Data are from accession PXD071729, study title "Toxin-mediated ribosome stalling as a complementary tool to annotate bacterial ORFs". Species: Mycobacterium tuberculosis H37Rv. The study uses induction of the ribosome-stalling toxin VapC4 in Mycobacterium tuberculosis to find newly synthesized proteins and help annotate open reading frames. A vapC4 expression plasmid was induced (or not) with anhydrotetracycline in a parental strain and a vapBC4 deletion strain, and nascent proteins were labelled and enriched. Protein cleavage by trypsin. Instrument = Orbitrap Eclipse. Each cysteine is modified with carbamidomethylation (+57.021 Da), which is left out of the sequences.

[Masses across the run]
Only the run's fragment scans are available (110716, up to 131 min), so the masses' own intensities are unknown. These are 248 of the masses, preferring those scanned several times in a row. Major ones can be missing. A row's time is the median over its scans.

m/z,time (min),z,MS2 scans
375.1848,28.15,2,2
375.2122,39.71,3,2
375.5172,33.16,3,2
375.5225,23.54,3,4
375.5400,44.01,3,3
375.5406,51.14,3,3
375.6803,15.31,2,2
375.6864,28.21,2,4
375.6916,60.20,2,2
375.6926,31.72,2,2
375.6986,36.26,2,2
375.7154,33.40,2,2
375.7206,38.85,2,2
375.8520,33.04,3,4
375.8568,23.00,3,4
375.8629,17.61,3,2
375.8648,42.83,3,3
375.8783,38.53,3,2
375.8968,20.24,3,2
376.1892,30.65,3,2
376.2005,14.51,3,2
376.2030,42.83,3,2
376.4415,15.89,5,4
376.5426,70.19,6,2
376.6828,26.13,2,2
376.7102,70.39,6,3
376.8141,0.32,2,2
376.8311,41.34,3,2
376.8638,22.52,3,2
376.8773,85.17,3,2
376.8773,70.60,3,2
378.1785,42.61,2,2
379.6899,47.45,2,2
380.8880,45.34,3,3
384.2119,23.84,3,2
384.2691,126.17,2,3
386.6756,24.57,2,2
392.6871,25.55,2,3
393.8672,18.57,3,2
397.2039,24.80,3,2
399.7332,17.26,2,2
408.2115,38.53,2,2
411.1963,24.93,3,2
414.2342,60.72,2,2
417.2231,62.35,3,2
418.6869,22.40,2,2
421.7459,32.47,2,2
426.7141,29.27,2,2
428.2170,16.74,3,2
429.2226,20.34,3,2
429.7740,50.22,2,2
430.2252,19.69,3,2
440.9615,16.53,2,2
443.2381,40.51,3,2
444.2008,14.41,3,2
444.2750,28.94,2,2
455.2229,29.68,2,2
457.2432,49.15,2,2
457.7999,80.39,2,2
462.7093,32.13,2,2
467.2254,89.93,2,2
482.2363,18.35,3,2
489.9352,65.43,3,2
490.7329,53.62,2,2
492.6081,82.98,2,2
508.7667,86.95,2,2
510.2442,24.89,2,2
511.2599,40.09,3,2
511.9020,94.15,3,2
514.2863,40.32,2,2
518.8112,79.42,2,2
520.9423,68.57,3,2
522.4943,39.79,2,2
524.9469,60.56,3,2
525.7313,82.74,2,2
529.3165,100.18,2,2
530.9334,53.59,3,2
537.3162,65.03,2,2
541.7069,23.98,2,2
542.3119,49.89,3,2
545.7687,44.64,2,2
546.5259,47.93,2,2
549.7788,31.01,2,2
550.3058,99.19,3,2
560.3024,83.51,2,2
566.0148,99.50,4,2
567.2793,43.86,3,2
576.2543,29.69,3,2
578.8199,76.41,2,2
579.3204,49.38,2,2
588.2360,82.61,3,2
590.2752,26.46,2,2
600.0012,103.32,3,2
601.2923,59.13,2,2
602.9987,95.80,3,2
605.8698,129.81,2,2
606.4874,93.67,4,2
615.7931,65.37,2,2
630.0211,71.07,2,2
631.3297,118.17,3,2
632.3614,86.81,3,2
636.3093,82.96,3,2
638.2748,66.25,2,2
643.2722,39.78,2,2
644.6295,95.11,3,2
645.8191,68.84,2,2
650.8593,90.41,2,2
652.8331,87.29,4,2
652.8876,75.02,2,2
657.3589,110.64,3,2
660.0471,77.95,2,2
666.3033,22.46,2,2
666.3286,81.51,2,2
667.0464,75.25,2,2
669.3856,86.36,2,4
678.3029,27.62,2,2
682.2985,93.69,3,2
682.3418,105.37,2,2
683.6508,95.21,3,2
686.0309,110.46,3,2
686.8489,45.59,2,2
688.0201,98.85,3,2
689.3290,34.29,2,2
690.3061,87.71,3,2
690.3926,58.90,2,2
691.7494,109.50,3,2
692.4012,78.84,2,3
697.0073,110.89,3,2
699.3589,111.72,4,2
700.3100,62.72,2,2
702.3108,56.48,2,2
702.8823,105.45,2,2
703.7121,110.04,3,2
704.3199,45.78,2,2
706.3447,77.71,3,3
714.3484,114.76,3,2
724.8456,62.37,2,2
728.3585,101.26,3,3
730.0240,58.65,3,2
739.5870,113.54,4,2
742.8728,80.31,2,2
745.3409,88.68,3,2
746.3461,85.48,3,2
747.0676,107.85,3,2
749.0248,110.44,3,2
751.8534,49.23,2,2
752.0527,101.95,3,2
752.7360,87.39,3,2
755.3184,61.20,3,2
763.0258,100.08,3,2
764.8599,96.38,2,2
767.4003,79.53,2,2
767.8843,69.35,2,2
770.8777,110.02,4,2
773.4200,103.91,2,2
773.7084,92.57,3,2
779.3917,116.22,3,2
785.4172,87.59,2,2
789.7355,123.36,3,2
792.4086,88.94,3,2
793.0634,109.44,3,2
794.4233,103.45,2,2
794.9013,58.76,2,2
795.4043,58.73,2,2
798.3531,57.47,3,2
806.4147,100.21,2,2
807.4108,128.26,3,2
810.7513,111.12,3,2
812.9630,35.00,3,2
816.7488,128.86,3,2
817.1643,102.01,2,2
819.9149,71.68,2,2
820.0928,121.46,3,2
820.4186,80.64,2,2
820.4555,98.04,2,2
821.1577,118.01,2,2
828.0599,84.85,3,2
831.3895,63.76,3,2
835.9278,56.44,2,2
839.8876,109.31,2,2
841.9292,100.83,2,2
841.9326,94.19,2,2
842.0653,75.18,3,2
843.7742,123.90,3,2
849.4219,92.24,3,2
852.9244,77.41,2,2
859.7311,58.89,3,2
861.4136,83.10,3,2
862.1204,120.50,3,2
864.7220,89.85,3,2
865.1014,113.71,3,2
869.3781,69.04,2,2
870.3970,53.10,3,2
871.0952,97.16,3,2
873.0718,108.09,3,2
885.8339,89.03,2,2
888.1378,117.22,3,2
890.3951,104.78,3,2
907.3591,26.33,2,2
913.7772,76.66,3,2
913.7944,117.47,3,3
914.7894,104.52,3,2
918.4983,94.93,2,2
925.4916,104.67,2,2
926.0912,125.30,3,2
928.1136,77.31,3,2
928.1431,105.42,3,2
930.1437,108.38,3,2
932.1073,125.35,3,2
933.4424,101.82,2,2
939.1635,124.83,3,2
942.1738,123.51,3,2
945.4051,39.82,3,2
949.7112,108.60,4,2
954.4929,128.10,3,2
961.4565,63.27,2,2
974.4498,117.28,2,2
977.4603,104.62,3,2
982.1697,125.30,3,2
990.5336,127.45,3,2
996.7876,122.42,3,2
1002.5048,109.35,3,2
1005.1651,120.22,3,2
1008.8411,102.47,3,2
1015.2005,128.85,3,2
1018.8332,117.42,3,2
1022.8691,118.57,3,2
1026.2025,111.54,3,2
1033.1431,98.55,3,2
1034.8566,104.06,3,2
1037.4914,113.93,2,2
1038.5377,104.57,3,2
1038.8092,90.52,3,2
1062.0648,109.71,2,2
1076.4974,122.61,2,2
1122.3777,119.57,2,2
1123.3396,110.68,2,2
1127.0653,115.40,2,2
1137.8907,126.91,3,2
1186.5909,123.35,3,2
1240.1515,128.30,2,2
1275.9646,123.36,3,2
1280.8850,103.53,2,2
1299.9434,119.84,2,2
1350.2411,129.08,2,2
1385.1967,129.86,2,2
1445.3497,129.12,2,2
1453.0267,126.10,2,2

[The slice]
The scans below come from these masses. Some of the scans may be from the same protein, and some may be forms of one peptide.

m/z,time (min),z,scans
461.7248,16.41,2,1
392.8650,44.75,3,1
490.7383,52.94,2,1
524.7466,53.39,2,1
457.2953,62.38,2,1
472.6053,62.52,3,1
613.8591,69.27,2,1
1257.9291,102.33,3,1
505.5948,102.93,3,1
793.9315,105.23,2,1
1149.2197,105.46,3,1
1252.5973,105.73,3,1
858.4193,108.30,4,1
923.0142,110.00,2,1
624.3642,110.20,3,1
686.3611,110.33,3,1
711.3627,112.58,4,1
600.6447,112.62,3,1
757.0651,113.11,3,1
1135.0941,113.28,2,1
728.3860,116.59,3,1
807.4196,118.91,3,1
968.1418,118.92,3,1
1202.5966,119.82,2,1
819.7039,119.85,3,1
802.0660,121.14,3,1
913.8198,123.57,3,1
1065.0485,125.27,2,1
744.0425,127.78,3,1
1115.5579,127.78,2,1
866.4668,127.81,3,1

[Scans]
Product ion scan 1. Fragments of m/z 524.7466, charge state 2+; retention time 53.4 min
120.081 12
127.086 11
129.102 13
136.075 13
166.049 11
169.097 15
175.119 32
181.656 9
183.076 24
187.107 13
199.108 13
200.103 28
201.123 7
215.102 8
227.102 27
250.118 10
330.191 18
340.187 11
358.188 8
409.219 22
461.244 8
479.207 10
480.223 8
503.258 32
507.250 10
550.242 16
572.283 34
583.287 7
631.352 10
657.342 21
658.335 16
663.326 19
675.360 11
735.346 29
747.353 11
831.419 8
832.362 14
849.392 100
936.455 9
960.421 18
Identified fragments:
120.081 → imm(F)
136.075 → imm(Y)
175.119 → y1
183.076 → b2-NH3
200.103 → b2
409.219 → y3
480.223 → y7-H2O++
572.283 → y4
735.346 → y5
832.362 → y6-NH3
849.392 → y6
960.421 → y7-NH3
Call: AQNYYSFR - near certain

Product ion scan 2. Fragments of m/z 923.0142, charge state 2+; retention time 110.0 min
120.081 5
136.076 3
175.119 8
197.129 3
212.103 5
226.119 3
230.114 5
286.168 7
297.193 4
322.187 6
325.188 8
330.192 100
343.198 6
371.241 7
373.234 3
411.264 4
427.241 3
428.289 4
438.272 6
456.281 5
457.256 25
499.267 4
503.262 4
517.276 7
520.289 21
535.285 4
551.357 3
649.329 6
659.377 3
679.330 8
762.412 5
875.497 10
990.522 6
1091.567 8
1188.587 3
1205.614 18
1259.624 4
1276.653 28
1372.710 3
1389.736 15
Identified fragments:
120.081 → imm(F)
175.119 → y1
212.103 → b3-H2O
230.114 → b3
322.187 → y2
325.188 → b4-H2O
343.198 → b4
428.289 → a5
438.272 → b5-H2O
456.281 → b5
503.262 → y4-NH3
520.289 → y4
551.357 → b6-H2O
649.329 → y5
762.412 → y6
875.497 → y7
990.522 → y8
1091.567 → y9
1188.587 → y10-NH3
1205.614 → y10
1259.624 → y11-NH3
1276.653 → y11
1372.710 → y12-NH3
1389.736 → y12
Call: AGTLLLANTDLLEPTFR - near certain

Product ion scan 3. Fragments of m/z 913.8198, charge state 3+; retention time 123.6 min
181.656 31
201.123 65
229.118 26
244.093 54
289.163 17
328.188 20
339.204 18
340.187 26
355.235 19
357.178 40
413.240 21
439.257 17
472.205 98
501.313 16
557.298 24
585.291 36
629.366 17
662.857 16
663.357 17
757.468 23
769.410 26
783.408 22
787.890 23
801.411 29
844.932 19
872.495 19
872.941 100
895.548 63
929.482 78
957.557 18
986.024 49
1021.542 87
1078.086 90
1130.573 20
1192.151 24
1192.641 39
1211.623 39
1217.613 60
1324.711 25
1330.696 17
Identified fragments:
201.123 → a2
229.118 → b2
244.093 → internal QD
289.163 → y2
355.235 → internal AILG
357.178 → b3
413.240 → internal DIIA
472.205 → b4
501.313 → y4
557.298 → a5
585.291 → b5
757.468 → y6
769.410 → b7
787.890 → y13++
872.495 → y7
872.941 → y15++
929.482 → y16++
986.024 → y17++
1021.542 → y18++
1078.086 → y19++
1130.573 → y9
1192.151 → y21++
1217.613 → y10
1330.696 → y11
Call: DLQDIIAILGIDELSEEDKQLVNR - near certain

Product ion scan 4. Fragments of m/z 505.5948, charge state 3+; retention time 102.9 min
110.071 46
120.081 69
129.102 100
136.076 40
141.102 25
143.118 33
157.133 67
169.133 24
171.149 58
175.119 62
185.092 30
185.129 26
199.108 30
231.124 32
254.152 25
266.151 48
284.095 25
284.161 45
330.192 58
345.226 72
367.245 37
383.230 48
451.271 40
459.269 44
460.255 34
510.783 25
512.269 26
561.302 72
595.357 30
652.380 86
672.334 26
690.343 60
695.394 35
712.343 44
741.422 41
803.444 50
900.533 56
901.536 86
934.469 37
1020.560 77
Identified fragments: no assignments
Call: no confident match

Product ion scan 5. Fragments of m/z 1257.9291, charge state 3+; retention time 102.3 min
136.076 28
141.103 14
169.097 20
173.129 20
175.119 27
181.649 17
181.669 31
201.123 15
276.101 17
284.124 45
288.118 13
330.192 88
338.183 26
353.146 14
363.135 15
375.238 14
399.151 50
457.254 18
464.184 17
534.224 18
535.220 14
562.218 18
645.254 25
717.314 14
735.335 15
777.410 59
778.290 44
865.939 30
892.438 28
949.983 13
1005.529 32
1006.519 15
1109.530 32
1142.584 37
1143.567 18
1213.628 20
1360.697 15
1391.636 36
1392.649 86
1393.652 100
Identified fragments:
136.076 → imm(Y)
173.129 → a2
175.119 → y1
201.123 → b2
284.124 → internal PAD
288.118 → internal DAT
363.135 → internal SM(ox)Q
375.238 → y3
399.151 → internal PADD
464.184 → internal TSM(ox)Q
562.218 → internal PADDY
717.314 → b7-H2O
735.335 → b7
777.410 → y7
865.939 → y16++
892.438 → y8
949.983 → y18++
1005.529 → y9
1142.584 → y10
1213.628 → y11
1360.697 → y12
Call: SITSM(ox)QAVYVPADDYTDPAPATTFAHLDATTELSR - very likely

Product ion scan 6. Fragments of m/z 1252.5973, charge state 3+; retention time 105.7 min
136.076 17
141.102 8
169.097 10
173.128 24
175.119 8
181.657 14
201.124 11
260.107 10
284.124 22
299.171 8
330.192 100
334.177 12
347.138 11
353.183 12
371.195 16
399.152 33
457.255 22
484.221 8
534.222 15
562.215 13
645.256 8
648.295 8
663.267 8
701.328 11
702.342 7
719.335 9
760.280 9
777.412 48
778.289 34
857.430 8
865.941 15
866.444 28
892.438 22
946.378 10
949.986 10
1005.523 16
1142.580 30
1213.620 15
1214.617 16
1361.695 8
Compared with scan 5, this peptide measures about 16.00 Da lighter. Recurring here: that scan's y1, y7, y8, y9, y10, y11, y16++ and y18++. Shifted by that mass: scan 5's b7 to 719.335.
Identified fragments:
136.076 → imm(Y)
173.128 → a2
175.119 → y1
201.124 → b2
284.124 → internal PAD
299.171 → internal QAV
334.177 → internal AVY
347.138 → internal SMQ
371.195 → b4-H2O
399.152 → internal PADD
562.215 → internal PADDY
663.267 → internal PADDYT
701.328 → b7-H2O
719.335 → b7
777.412 → y7
857.430 → y16-NH3++
865.941 → y16++
866.444 → y16++ M+1
892.438 → y8
949.986 → y18++
1005.523 → y9
1142.580 → y10
1213.620 → y11
1214.617 → y11 M+1
Call: SITSMQAVYVPADDYTDPAPATTFAHLDATTELSR - very likely

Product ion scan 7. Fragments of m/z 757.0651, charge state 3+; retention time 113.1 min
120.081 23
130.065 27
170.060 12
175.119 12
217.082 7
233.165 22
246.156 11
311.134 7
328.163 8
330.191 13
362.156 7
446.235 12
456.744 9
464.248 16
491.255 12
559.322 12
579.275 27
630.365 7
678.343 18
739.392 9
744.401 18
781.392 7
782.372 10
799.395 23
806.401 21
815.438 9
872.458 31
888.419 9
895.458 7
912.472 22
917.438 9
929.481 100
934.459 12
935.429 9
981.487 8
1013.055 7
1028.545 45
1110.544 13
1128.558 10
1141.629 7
Identified fragments:
175.119 → y1
217.082 → internal SE
246.156 → y2
311.134 → b3-NH3
328.163 → b3
446.235 → y4
559.322 → y5
630.365 → y6
744.401 → y7
781.392 → b7-H2O
782.372 → b7-NH3
799.395 → b7
815.438 → y8
872.458 → y9
895.458 → b8-NH3
912.472 → b8
929.481 → y10
1028.545 → y11
1110.544 → b10-H2O
1128.558 → b10
1141.629 → y12
Call: QAQITQEISEIVGGANALAEAR - near certain

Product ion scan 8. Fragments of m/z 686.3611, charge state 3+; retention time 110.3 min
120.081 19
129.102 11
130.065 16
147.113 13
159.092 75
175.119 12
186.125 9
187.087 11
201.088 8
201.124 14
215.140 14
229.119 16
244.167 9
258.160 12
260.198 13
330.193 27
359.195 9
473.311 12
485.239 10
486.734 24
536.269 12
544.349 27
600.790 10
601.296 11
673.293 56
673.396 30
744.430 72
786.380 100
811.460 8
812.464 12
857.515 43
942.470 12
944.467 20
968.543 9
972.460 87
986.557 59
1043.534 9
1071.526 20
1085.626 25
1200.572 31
Identified fragments:
129.102 → y1-H2O
147.113 → y1
159.092 → imm(W)
201.088 → internal AE
201.124 → internal DL-CO
229.119 → internal DL
258.160 → b2
260.198 → y2
473.311 → y4
486.734 → b8++
536.269 → b9++
544.349 → y5
600.790 → b10++
601.296 → b10++ M+1
673.293 → b6
673.396 → y6
744.430 → y7
786.380 → b7
857.515 → y8
944.467 → a8
968.543 → y9-H2O
972.460 → b8
986.557 → y9
1043.534 → a9
1071.526 → b9
1085.626 → y10
1200.572 → b10
Call: TREGNDLWVELAEANVLK - near certain

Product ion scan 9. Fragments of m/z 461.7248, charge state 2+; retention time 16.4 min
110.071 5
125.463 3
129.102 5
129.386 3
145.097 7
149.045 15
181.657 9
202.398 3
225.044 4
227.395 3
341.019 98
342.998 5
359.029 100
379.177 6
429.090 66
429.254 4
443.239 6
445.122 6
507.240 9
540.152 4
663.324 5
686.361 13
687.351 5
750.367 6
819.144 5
Identified fragments:
145.097 → a2
379.177 → y3
443.239 → y4-CH4SO
507.240 → y4
663.324 → y6
686.361 → y7-CH4SO
750.367 → y7
Call: ATSGVQGM(ox)R - very likely

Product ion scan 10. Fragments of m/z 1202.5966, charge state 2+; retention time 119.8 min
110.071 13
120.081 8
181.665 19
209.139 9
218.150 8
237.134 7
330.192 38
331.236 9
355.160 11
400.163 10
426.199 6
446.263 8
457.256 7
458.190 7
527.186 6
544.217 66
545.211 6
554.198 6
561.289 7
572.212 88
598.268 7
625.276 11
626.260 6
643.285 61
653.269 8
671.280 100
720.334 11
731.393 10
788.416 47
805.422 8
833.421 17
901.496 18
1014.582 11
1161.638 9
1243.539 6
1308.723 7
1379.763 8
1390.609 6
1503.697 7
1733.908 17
Identified fragments:
110.071 → imm(H)
120.081 → imm(F)
209.139 → internal HV-CO
218.150 → y2
237.134 → internal HV
331.236 → y3
355.160 → internal PEQ
400.163 → internal FDH
426.199 → internal PEQA
446.263 → y4
544.217 → a5
554.198 → b5-H2O
561.289 → y5
572.212 → b5
643.285 → a6
653.269 → b6-H2O
671.280 → b6
720.334 → internal PEQAFF
731.393 → y7
788.416 → y8
901.496 → y9
1014.582 → y10
1243.539 → b11
1308.723 → y12
1379.763 → y13
1390.609 → b12
1503.697 → b13
1733.908 → y16
Call: GDFDHVPEQAFFLIGGLDDLAK - near certain

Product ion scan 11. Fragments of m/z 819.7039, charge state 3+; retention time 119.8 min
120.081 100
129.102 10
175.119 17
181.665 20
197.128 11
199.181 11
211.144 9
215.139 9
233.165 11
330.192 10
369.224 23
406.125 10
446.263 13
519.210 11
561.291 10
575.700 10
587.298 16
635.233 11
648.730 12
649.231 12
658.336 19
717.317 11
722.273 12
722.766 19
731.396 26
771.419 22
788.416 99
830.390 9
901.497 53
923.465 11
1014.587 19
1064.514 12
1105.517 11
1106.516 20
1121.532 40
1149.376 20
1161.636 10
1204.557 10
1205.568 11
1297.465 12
Identified fragments:
120.081 → imm(F)
129.102 → y1-H2O
197.128 → internal VP
446.263 → y4
561.291 → y5
648.730 → b11++
649.231 → b11++ M+1
722.273 → b12++
731.396 → y7
788.416 → y8
901.497 → y9
1014.587 → y10
1149.376 → b10
Call: GDFDHVPEQAFFLIGGLDDLAK plus an iron(III) ion in place of three protons (+52.911 Da), site not determined - toss-up

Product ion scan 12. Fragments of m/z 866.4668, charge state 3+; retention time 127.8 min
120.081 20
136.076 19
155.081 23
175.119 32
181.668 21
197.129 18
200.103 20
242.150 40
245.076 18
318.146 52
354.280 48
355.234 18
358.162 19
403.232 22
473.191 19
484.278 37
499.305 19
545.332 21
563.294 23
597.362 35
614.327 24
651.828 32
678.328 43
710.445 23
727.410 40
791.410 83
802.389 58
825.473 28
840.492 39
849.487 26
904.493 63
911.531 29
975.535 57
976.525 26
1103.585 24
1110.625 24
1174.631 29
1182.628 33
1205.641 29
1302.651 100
Identified fragments:
175.119 → y1
200.103 → internal QA
242.150 → b3
245.076 → internal DE
355.234 → b4
358.162 → internal IDE
473.191 → internal DIDE
484.278 → b5
563.294 → y4
597.362 → b6
614.327 → y5-CH4SO
678.328 → y5
710.445 → b7
727.410 → y6-CH4SO
791.410 → y6
825.473 → b8
840.492 → y7-CH4SO
904.493 → y7
911.531 → y8-CH4SO
975.535 → y8
1103.585 → y9
1110.625 → y10-CH4SO
1174.631 → y10
1182.628 → b11
Call: AGLIELLDIDEIQAQAILDM(ox)QLR - near certain

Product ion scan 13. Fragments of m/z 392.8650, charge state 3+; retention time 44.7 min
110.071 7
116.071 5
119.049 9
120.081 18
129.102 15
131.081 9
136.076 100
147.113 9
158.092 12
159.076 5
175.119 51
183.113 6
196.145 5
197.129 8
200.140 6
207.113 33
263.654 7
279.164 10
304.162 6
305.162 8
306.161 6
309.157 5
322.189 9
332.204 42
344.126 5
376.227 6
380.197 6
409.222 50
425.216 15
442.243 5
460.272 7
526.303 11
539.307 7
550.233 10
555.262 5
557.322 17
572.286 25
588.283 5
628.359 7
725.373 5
Relative to scan 1, the neutral mass is about 128.09 Da heavier. The peaks in common include that scan's y1, y3 and y4.
Identified fragments:
120.081 → imm(F)
136.076 → imm(Y)
158.092 → y1-NH3
175.119 → y1
183.113 → b2-NH3
200.140 → b2
305.162 → y2-NH3
322.189 → y2
409.222 → y3
425.216 → b4-NH3
442.243 → b4
555.262 → y4-NH3
572.286 → y4
588.283 → b5-NH3
Call: KAQNYYSFR - near certain

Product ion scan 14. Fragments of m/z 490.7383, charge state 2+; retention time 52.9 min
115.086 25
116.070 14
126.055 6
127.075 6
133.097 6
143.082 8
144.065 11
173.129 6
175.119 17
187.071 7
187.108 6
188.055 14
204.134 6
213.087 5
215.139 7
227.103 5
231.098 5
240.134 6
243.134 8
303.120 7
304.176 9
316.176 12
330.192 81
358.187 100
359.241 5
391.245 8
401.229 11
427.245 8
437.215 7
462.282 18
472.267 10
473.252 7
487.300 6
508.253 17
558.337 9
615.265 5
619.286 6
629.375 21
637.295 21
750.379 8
Identified fragments:
175.119 → y1
213.087 → b2-H2O
231.098 → b2
437.215 → y3
508.253 → y4
619.286 → y5-H2O
637.295 → y5
750.379 → y6
Call: ETIEAFDR - near certain

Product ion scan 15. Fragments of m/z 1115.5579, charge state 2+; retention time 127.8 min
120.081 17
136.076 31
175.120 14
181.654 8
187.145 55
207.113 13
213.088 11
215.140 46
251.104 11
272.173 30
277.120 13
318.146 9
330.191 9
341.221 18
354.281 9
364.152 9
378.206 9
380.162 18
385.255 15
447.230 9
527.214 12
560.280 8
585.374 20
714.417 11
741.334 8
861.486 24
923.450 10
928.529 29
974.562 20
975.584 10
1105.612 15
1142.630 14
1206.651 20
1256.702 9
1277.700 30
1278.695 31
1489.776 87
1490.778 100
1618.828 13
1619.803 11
Identified fragments:
120.081 → imm(F)
136.076 → imm(Y)
175.120 → y1
187.145 → a2
213.088 → internal PD
215.140 → b2
251.104 → internal YS
272.173 → y2
277.120 → internal FE
364.152 → internal SFE
378.206 → b3
385.255 → y3
447.230 → b4-H2O
527.214 → internal YSFE
585.374 → y5
714.417 → y6
861.486 → y7
974.562 → y8
1105.612 → y9
1206.651 → y10
1277.700 → y11
1278.695 → y11 M+1
1489.776 → y13
1490.778 → y13 M+1
1618.828 → y14
Call: TLYSFEPDATMLFESLLPR - near certain

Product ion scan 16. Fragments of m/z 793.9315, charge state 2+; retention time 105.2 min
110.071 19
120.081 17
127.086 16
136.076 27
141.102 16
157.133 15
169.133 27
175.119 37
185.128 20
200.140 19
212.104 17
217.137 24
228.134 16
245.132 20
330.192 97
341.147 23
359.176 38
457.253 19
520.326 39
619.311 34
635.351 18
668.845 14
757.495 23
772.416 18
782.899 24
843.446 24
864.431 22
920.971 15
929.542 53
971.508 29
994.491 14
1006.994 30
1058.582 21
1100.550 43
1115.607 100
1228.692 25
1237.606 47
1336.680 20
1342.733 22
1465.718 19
Identified fragments:
175.119 → y1
217.137 → a2
245.132 → b2
359.176 → b3
757.495 → y7
929.542 → y9
1058.582 → y10
1115.607 → y11
1228.692 → y12
1342.733 → y13
Call: LMNLGEGDTLLAIAR - near certain
Likely interfering peptide: LAAQGEVGPGGGPAGDLYVEVHEQAHDVFVR [z=4] - b2 185.128, y4 520.326, y5 635.351, y6 772.416, y7 843.446, y8 971.508, b12 994.491, y9 1100.550, y10 1237.606, y11 1336.680, y12 1465.718

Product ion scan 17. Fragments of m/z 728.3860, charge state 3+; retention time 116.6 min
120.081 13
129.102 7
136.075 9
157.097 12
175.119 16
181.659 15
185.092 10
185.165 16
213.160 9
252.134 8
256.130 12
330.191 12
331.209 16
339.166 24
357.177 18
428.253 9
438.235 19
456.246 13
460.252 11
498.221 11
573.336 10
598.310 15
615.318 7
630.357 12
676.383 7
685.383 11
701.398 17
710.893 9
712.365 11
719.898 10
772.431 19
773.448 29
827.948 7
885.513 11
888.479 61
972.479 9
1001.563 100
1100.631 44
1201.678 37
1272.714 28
Identified fragments:
175.119 → y1
185.165 → a2
213.160 → b2
331.209 → y3
460.252 → y4
630.357 → y6
701.398 → y7
772.431 → y8
885.513 → y9
972.479 → b9
Call: LVMVDLDADPEVLAAAVEGVR with an M+1 precursor - very likely

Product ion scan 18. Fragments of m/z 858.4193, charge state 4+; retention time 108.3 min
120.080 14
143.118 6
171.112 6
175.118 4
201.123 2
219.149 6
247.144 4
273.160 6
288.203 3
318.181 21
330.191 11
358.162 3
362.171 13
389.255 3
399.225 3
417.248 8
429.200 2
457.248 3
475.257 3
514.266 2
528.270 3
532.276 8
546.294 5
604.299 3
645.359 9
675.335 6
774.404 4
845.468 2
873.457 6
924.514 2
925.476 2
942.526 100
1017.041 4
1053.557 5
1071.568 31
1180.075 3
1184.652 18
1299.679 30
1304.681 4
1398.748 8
Identified fragments:
120.080 → imm(F)
175.118 → y1
873.457 → y16++
1304.681 → y11
Call: FLSQNMMAAEQFTGQPGSTVPVKETIEAFDR with an M+1 precursor - long shot; else SHLMGEGEAMLFGEYIRLMALVEYSADEIR - long shot
Another sequence also explains some of the peaks.

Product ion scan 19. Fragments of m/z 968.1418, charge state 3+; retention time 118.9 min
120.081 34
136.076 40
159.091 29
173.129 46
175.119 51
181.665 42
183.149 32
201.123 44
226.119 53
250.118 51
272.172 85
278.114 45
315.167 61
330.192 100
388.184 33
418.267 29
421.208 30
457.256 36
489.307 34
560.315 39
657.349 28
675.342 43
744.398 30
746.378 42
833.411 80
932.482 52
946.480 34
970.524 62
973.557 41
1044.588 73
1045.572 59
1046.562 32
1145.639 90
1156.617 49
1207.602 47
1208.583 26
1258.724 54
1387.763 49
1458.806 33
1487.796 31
Identified fragments:
175.119 → y1
560.315 → y5
675.342 → y6
746.378 → y7
833.411 → y8
932.482 → y9
1045.572 → y10
Call: DNDELVGAVLCSAGDDLLLVSAN(deam)GQSIR - very likely

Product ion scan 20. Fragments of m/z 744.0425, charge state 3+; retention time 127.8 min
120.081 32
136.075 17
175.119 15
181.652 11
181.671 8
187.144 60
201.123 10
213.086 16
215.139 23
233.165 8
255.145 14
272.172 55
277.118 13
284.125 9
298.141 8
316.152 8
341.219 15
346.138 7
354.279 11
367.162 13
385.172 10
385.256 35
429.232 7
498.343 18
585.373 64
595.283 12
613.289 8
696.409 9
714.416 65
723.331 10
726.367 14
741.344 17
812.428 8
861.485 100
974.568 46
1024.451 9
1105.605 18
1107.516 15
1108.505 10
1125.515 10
Same neutral mass as scan 15, in a different charge state and at about the same time. The peaks in common include scan 15's y1, y2, y3, y5, y6, y7, y8 and y9.
Identified fragments:
120.081 → imm(F)
136.075 → imm(Y)
175.119 → y1
187.144 → a2
201.123 → internal SL
213.086 → internal PD
215.139 → b2
255.145 → y2-NH3
272.172 → y2
277.118 → internal FE
284.125 → internal PDA
385.172 → internal PDAT
385.256 → y3
498.343 → y4
585.373 → y5
696.409 → y6-H2O
714.416 → y6
723.331 → b6-H2O
741.344 → b6
861.485 → y7
974.568 → y8
1024.451 → b9
1105.605 → y9
1125.515 → b10
Call: TLYSFEPDATMLFESLLPR - near certain

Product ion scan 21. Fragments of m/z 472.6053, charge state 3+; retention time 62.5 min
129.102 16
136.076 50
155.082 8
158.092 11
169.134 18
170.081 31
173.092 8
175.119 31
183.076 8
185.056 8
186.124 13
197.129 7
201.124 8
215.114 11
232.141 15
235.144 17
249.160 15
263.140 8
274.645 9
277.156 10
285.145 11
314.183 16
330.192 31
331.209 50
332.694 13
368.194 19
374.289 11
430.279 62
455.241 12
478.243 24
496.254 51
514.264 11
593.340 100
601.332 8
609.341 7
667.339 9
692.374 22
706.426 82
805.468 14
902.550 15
Identified fragments:
136.076 → imm(Y)
158.092 → y1-NH3
169.134 → internal PV-CO
173.092 → a2
175.119 → y1
183.076 → b2-H2O
186.124 → internal GK
197.129 → internal PV
215.114 → y2-NH3
232.141 → y2
235.144 → internal YV-CO
249.160 → internal LY-CO
263.140 → internal YV
277.156 → internal LY
314.183 → y3-NH3
331.209 → y3
368.194 → b4-H2O
430.279 → y4
496.254 → b5-H2O
514.264 → b5
593.340 → y5
692.374 → b7-H2O
706.426 → y6
902.550 → y8
Call: EAGKQPVLYVVGR - near certain

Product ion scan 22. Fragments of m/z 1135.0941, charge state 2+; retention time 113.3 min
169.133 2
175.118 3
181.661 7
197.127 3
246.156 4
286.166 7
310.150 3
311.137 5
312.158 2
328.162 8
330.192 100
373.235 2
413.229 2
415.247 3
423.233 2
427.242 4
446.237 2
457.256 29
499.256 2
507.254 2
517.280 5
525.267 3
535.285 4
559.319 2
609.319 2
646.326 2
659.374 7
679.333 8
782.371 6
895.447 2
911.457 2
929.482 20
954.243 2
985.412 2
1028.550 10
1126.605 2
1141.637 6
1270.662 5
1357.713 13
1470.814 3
Same neutral mass as scan 7, at another charge and at about the same time. Shared peaks include that scan's b3, y1, y2, y4, y5, y10, y11 and y12.
Identified fragments:
175.118 → y1
246.156 → y2
310.150 → b3-H2O
311.137 → b3-NH3
328.162 → b3
423.233 → b4-H2O
446.237 → y4
525.267 → b5-NH3
559.319 → y5
782.371 → b7-NH3
895.447 → b8-NH3
929.482 → y10
1028.550 → y11
1141.637 → y12
1270.662 → y13
1357.713 → y14
1470.814 → y15
Call: QAQITQEISEIVGGANALAEAR - near certain

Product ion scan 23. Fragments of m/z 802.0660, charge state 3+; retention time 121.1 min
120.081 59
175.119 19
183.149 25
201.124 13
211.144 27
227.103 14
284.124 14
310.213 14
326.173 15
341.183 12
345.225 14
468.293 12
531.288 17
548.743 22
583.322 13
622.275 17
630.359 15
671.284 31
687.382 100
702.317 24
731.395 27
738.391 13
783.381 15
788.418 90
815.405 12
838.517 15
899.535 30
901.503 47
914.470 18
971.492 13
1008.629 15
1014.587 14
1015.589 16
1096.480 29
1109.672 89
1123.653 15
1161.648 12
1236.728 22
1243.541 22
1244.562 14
Same neutral mass as scan 10, at another charge. The peaks in common include scan 10's b6, b11, y7, y8, y9 and y10.
Identified fragments:
120.081 → imm(F)
201.124 → y2-NH3
326.173 → internal VPE
548.743 → b10++
622.275 → b11++
671.284 → b6
731.395 → y7
788.418 → y8
901.503 → y9
1014.587 → y10
1015.589 → y10 M+1
1096.480 → b10
1161.648 → y11
1243.541 → b11
Call: GDFDHVPEQAFFLIGGLDDLAK - very likely
Likely interfering peptide: EVGADMVVIGPEVPLVLGVADAVR [z=3] - y1 175.119, y3 345.225, y5 531.288, y6 630.359, y7 687.382, b7 702.317, y9 899.535, b9 914.470, b10 971.492, y11 1109.672

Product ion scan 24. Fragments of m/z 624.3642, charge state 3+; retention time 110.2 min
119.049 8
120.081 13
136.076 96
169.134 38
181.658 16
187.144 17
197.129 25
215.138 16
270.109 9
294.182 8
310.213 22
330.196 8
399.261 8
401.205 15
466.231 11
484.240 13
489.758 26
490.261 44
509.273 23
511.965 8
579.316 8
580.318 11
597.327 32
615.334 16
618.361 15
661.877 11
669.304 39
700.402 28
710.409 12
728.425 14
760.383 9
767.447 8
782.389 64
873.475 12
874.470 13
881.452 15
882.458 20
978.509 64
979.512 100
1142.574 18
Identified fragments:
490.261 → y4
618.361 → y11++
661.877 → y12++
700.402 → y6
Call: QPLPLSLLATHPIDLSR - very likely
Likely interfering peptide: LTIASEIYPVLCGSAFK [z=3] - b2 215.138, y2 294.182, b4 399.261, y5 509.273, b6 615.334, y6 669.304, y7 782.389, y8 881.452, y9 978.509

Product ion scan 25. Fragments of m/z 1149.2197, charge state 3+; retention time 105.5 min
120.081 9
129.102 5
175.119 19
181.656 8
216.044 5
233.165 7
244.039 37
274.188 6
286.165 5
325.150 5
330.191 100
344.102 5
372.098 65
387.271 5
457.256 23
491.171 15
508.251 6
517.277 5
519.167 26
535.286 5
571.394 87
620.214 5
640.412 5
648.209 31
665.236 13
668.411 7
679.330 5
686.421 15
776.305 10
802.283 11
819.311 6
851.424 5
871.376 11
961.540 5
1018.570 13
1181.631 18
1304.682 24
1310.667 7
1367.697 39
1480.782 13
Identified fragments:
120.081 → imm(F)
175.119 → y1
233.165 → a2
508.251 → y4
851.424 → y7
1304.682 → y11
Call: FLSQNMM(ox)AAEQFTGQPGSTVPVKETIEAFDR - long shot; else FLSQNM(ox)MAAEQFTGQPGSTVPVKETIEAFDR - long shot
These differ only in where the modification sits.

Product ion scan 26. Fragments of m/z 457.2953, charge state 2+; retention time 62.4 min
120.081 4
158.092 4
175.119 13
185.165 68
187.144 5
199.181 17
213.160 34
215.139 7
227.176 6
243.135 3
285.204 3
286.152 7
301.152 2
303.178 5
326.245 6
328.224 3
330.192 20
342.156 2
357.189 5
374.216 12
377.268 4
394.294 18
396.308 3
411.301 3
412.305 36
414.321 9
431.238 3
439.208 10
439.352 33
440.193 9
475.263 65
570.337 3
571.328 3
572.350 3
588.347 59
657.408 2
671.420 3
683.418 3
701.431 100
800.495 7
Identified fragments:
158.092 → y1-NH3
175.119 → y1
185.165 → a2
213.160 → b2
215.139 → internal IE-CO
243.135 → internal IE
326.245 → b3
570.337 → y4-H2O
588.347 → y4
683.418 → y5-H2O
701.431 → y5
800.495 → y6
Call: IVIEIK(carb)R - very likely

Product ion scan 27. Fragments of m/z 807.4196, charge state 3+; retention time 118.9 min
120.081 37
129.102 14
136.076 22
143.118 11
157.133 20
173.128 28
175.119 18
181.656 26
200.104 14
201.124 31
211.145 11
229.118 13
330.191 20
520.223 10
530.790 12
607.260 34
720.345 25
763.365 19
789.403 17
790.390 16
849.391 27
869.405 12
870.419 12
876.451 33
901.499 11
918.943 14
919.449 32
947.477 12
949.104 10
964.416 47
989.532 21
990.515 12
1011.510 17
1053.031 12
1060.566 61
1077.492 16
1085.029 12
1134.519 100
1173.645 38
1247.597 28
Identified fragments:
129.102 → y1-H2O
136.076 → imm(Y)
173.128 → internal LS-CO
201.124 → internal LS
229.118 → internal DL
520.223 → y4
530.790 → b9++
607.260 → y5
720.345 → y6
763.365 → b6
849.391 → y7
876.451 → b7
964.416 → y8
989.532 → b8
1060.566 → b9
1077.492 → y9
1134.519 → y10
1173.645 → b10
1247.597 → y11
Call: YKDLQDIIAILGIDELSEEDK - near certain

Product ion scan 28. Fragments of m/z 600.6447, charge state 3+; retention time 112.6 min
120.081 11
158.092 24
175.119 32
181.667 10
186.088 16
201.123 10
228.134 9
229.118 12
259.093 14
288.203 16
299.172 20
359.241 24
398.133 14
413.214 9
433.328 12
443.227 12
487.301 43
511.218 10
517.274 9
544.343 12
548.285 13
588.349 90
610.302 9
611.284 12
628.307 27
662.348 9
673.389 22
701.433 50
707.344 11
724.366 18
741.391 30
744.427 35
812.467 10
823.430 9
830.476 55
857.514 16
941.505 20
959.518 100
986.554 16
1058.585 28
Relative to scan 8, this peptide measures about 257.15 Da lighter. Recurring here: scan 8's y5, y6, y7, y8 and y9.
Identified fragments:
398.133 → b4-H2O
511.218 → b5-H2O
544.343 → y5
673.389 → y6
744.427 → y7
857.514 → y8
986.554 → y9
Call: EGNDLWVELAEANVLK - very likely
Likely interfering peptide: NALNSQLVEELTQAIR [z=3] - y1 175.119, b2 186.088, y2 288.203, b3 299.172, y3 359.241, b4 413.214, y4 487.301, y5 588.349, b6 628.307, y6 701.433, b7 741.391, y7 830.476, y8 959.518, y9 1058.585

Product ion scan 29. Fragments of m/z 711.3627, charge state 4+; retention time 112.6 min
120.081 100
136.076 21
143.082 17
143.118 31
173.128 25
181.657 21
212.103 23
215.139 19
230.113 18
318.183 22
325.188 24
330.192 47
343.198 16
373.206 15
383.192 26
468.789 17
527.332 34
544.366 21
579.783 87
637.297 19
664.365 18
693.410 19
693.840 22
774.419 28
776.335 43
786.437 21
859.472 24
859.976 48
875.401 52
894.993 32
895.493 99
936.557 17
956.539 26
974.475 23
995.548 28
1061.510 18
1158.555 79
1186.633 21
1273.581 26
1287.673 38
Identified fragments:
120.081 → imm(F)
136.076 → imm(Y)
143.118 → a2
215.139 → internal TI
318.183 → b3
343.198 → internal SVVG
383.192 → internal PAVD
579.783 → y10++
637.297 → y11++
693.840 → y12++
776.335 → y6
875.401 → y7
974.475 → y8
1061.510 → y9
1158.555 → y10
1273.581 → y11
Call: GIFPAVDPLASSSTILDPSVVGDEHYR - very likely

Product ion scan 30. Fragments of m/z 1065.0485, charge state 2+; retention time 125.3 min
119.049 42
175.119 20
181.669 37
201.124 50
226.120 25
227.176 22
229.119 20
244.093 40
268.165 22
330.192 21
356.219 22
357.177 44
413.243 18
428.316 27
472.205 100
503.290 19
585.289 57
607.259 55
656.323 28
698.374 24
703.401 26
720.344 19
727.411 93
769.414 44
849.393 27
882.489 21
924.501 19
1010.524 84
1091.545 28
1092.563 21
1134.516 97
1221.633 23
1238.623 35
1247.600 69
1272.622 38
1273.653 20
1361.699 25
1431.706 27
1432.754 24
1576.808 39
Relative to scan 27, the neutral mass is about 291.15 Da lighter. Recurring here: that scan's y5, y6, y7, y10 and y11. Moved by the same mass: that scan's b6 to 472.205 (b4 here), b7 to 585.289 (b5 here), b8 to 698.374 (b6 here), b9 to 769.414 (b7 here), b10 to 882.489 (b8 here).
Identified fragments:
201.124 → a2
229.119 → b2
244.093 → internal QD
357.177 → b3
413.243 → internal DIIA
472.205 → b4
585.289 → b5
607.259 → y5
698.374 → b6
720.344 → y6
769.414 → b7
849.393 → y7
882.489 → b8
1134.516 → y10
1247.600 → y11
1431.706 → y13
Call: DLQDIIAILGIDELSEEDK - near certain
Likely interfering peptide: LIELFELFDPADPEVVAGR [z=2] - y1 175.119, b2 227.176, b3 356.219, y7 727.411, y10 1010.524, y12 1272.622

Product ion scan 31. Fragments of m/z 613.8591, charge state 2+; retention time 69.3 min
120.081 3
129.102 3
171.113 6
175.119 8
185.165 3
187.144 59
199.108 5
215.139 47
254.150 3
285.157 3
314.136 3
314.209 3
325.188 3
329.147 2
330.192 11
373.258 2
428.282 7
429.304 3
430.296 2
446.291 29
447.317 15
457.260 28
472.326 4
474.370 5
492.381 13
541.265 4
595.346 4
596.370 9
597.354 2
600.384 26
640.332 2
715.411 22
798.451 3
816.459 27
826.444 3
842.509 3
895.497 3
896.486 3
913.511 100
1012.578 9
Identified fragments:
171.113 → internal AV
175.119 → y1
187.144 → a2
199.108 → internal PT
215.139 → b2
314.136 → internal PTD
314.209 → b3
373.258 → y3
457.260 → y9++
472.326 → y4
541.265 → internal PTDGAV
600.384 → y6
715.411 → y7
798.451 → y8-H2O
816.459 → y8
895.497 → y9-H2O
896.486 → y9-NH3
913.511 → y9
1012.578 → y10
Call: TLVPTDGAVVVR - near certain

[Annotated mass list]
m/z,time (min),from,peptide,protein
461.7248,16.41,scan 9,ATSGVQGM(ox)R,gyrA
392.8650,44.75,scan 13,KAQNYYSFR,atpG
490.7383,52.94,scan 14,ETIEAFDR,atpD
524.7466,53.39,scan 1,AQNYYSFR,atpG
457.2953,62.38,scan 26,IVIEIK(carb)R,gyrA
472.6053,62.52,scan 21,EAGKQPVLYVVGR,atpG
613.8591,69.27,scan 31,TLVPTDGAVVVR,eis
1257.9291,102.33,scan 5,SITSM(ox)QAVYVPADDYTDPAPATTFAHLDATTELSR,atpD
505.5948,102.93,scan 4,not assigned,-
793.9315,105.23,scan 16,LMNLGEGDTLLAIAR,gyrA
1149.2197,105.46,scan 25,FLSQNMM(ox)AAEQFTGQPGSTVPVKETIEAFDR (only a guess),"atpD, if the peptide is right"
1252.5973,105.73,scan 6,SITSMQAVYVPADDYTDPAPATTFAHLDATTELSR,atpD
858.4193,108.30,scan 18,FLSQNMMAAEQFTGQPGSTVPVKETIEAFDR with an M+1 precursor (only a guess),"atpD, if the peptide is right"
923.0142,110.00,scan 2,AGTLLLANTDLLEPTFR,Rv0038
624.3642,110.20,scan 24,QPLPLSLLATHPIDLSR,Rv0038
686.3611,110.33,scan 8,TREGNDLWVELAEANVLK,atpD
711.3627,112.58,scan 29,GIFPAVDPLASSSTILDPSVVGDEHYR,atpD
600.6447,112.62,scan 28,EGNDLWVELAEANVLK,atpD
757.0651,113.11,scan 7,QAQITQEISEIVGGANALAEAR,atpG
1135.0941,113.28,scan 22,QAQITQEISEIVGGANALAEAR,atpG
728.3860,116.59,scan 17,LVMVDLDADPEVLAAAVEGVR with an M+1 precursor,Rv0038
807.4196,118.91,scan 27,YKDLQDIIAILGIDELSEEDK,atpD
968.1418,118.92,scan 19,DNDELVGAVLCSAGDDLLLVSAN(deam)GQSIR,gyrA
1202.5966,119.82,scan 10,GDFDHVPEQAFFLIGGLDDLAK,atpD
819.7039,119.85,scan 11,GDFDHVPEQAFFLIGGLDDLAK + an iron(III) ion in place of three protons (+52.911 Da) (site open) (only a guess),"atpD, if the peptide is right"
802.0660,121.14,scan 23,GDFDHVPEQAFFLIGGLDDLAK,atpD
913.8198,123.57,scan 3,DLQDIIAILGIDELSEEDKQLVNR,atpD
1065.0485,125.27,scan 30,DLQDIIAILGIDELSEEDK,atpD
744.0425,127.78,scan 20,TLYSFEPDATMLFESLLPR,atpG
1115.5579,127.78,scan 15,TLYSFEPDATMLFESLLPR,atpG
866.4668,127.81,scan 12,AGLIELLDIDEIQAQAILDM(ox)QLR,gyrA

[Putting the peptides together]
- Scans 1, 7, 13, 15, 20, 21 and 22: 5 peptides of ATP synthase gamma chain (atpG, P9WPU9). These scans cover residues 109-130, 218-236 and 284-305 of its 305 residues.
- Scans 2, 17 and 24: 3 peptides of UPF0301 protein Rv0038 (Rv0038, P9WFK5). These scans cover residues 21-37, 117-137 and 185-201 of its 202 residues.
- Scans 3, 5, 6, 8, 10, 14, 23, 27, 28, 29 and 30: 9 peptides of ATP synthase subunit beta (atpD, P9WPU5). These scans cover residues 205-222, 312-346, 352-378, 390-415, 445-452 and 456-477 of its 486 residues. Scans 11, 18 and 25 may belong here too.
- Scans 9, 12, 16, 19 and 26: 5 peptides of DNA gyrase subunit A (gyrA, P9WG47). These scans cover residues 314-320, 419-441, 655-682, 696-704 and 803-817 of its 838 residues.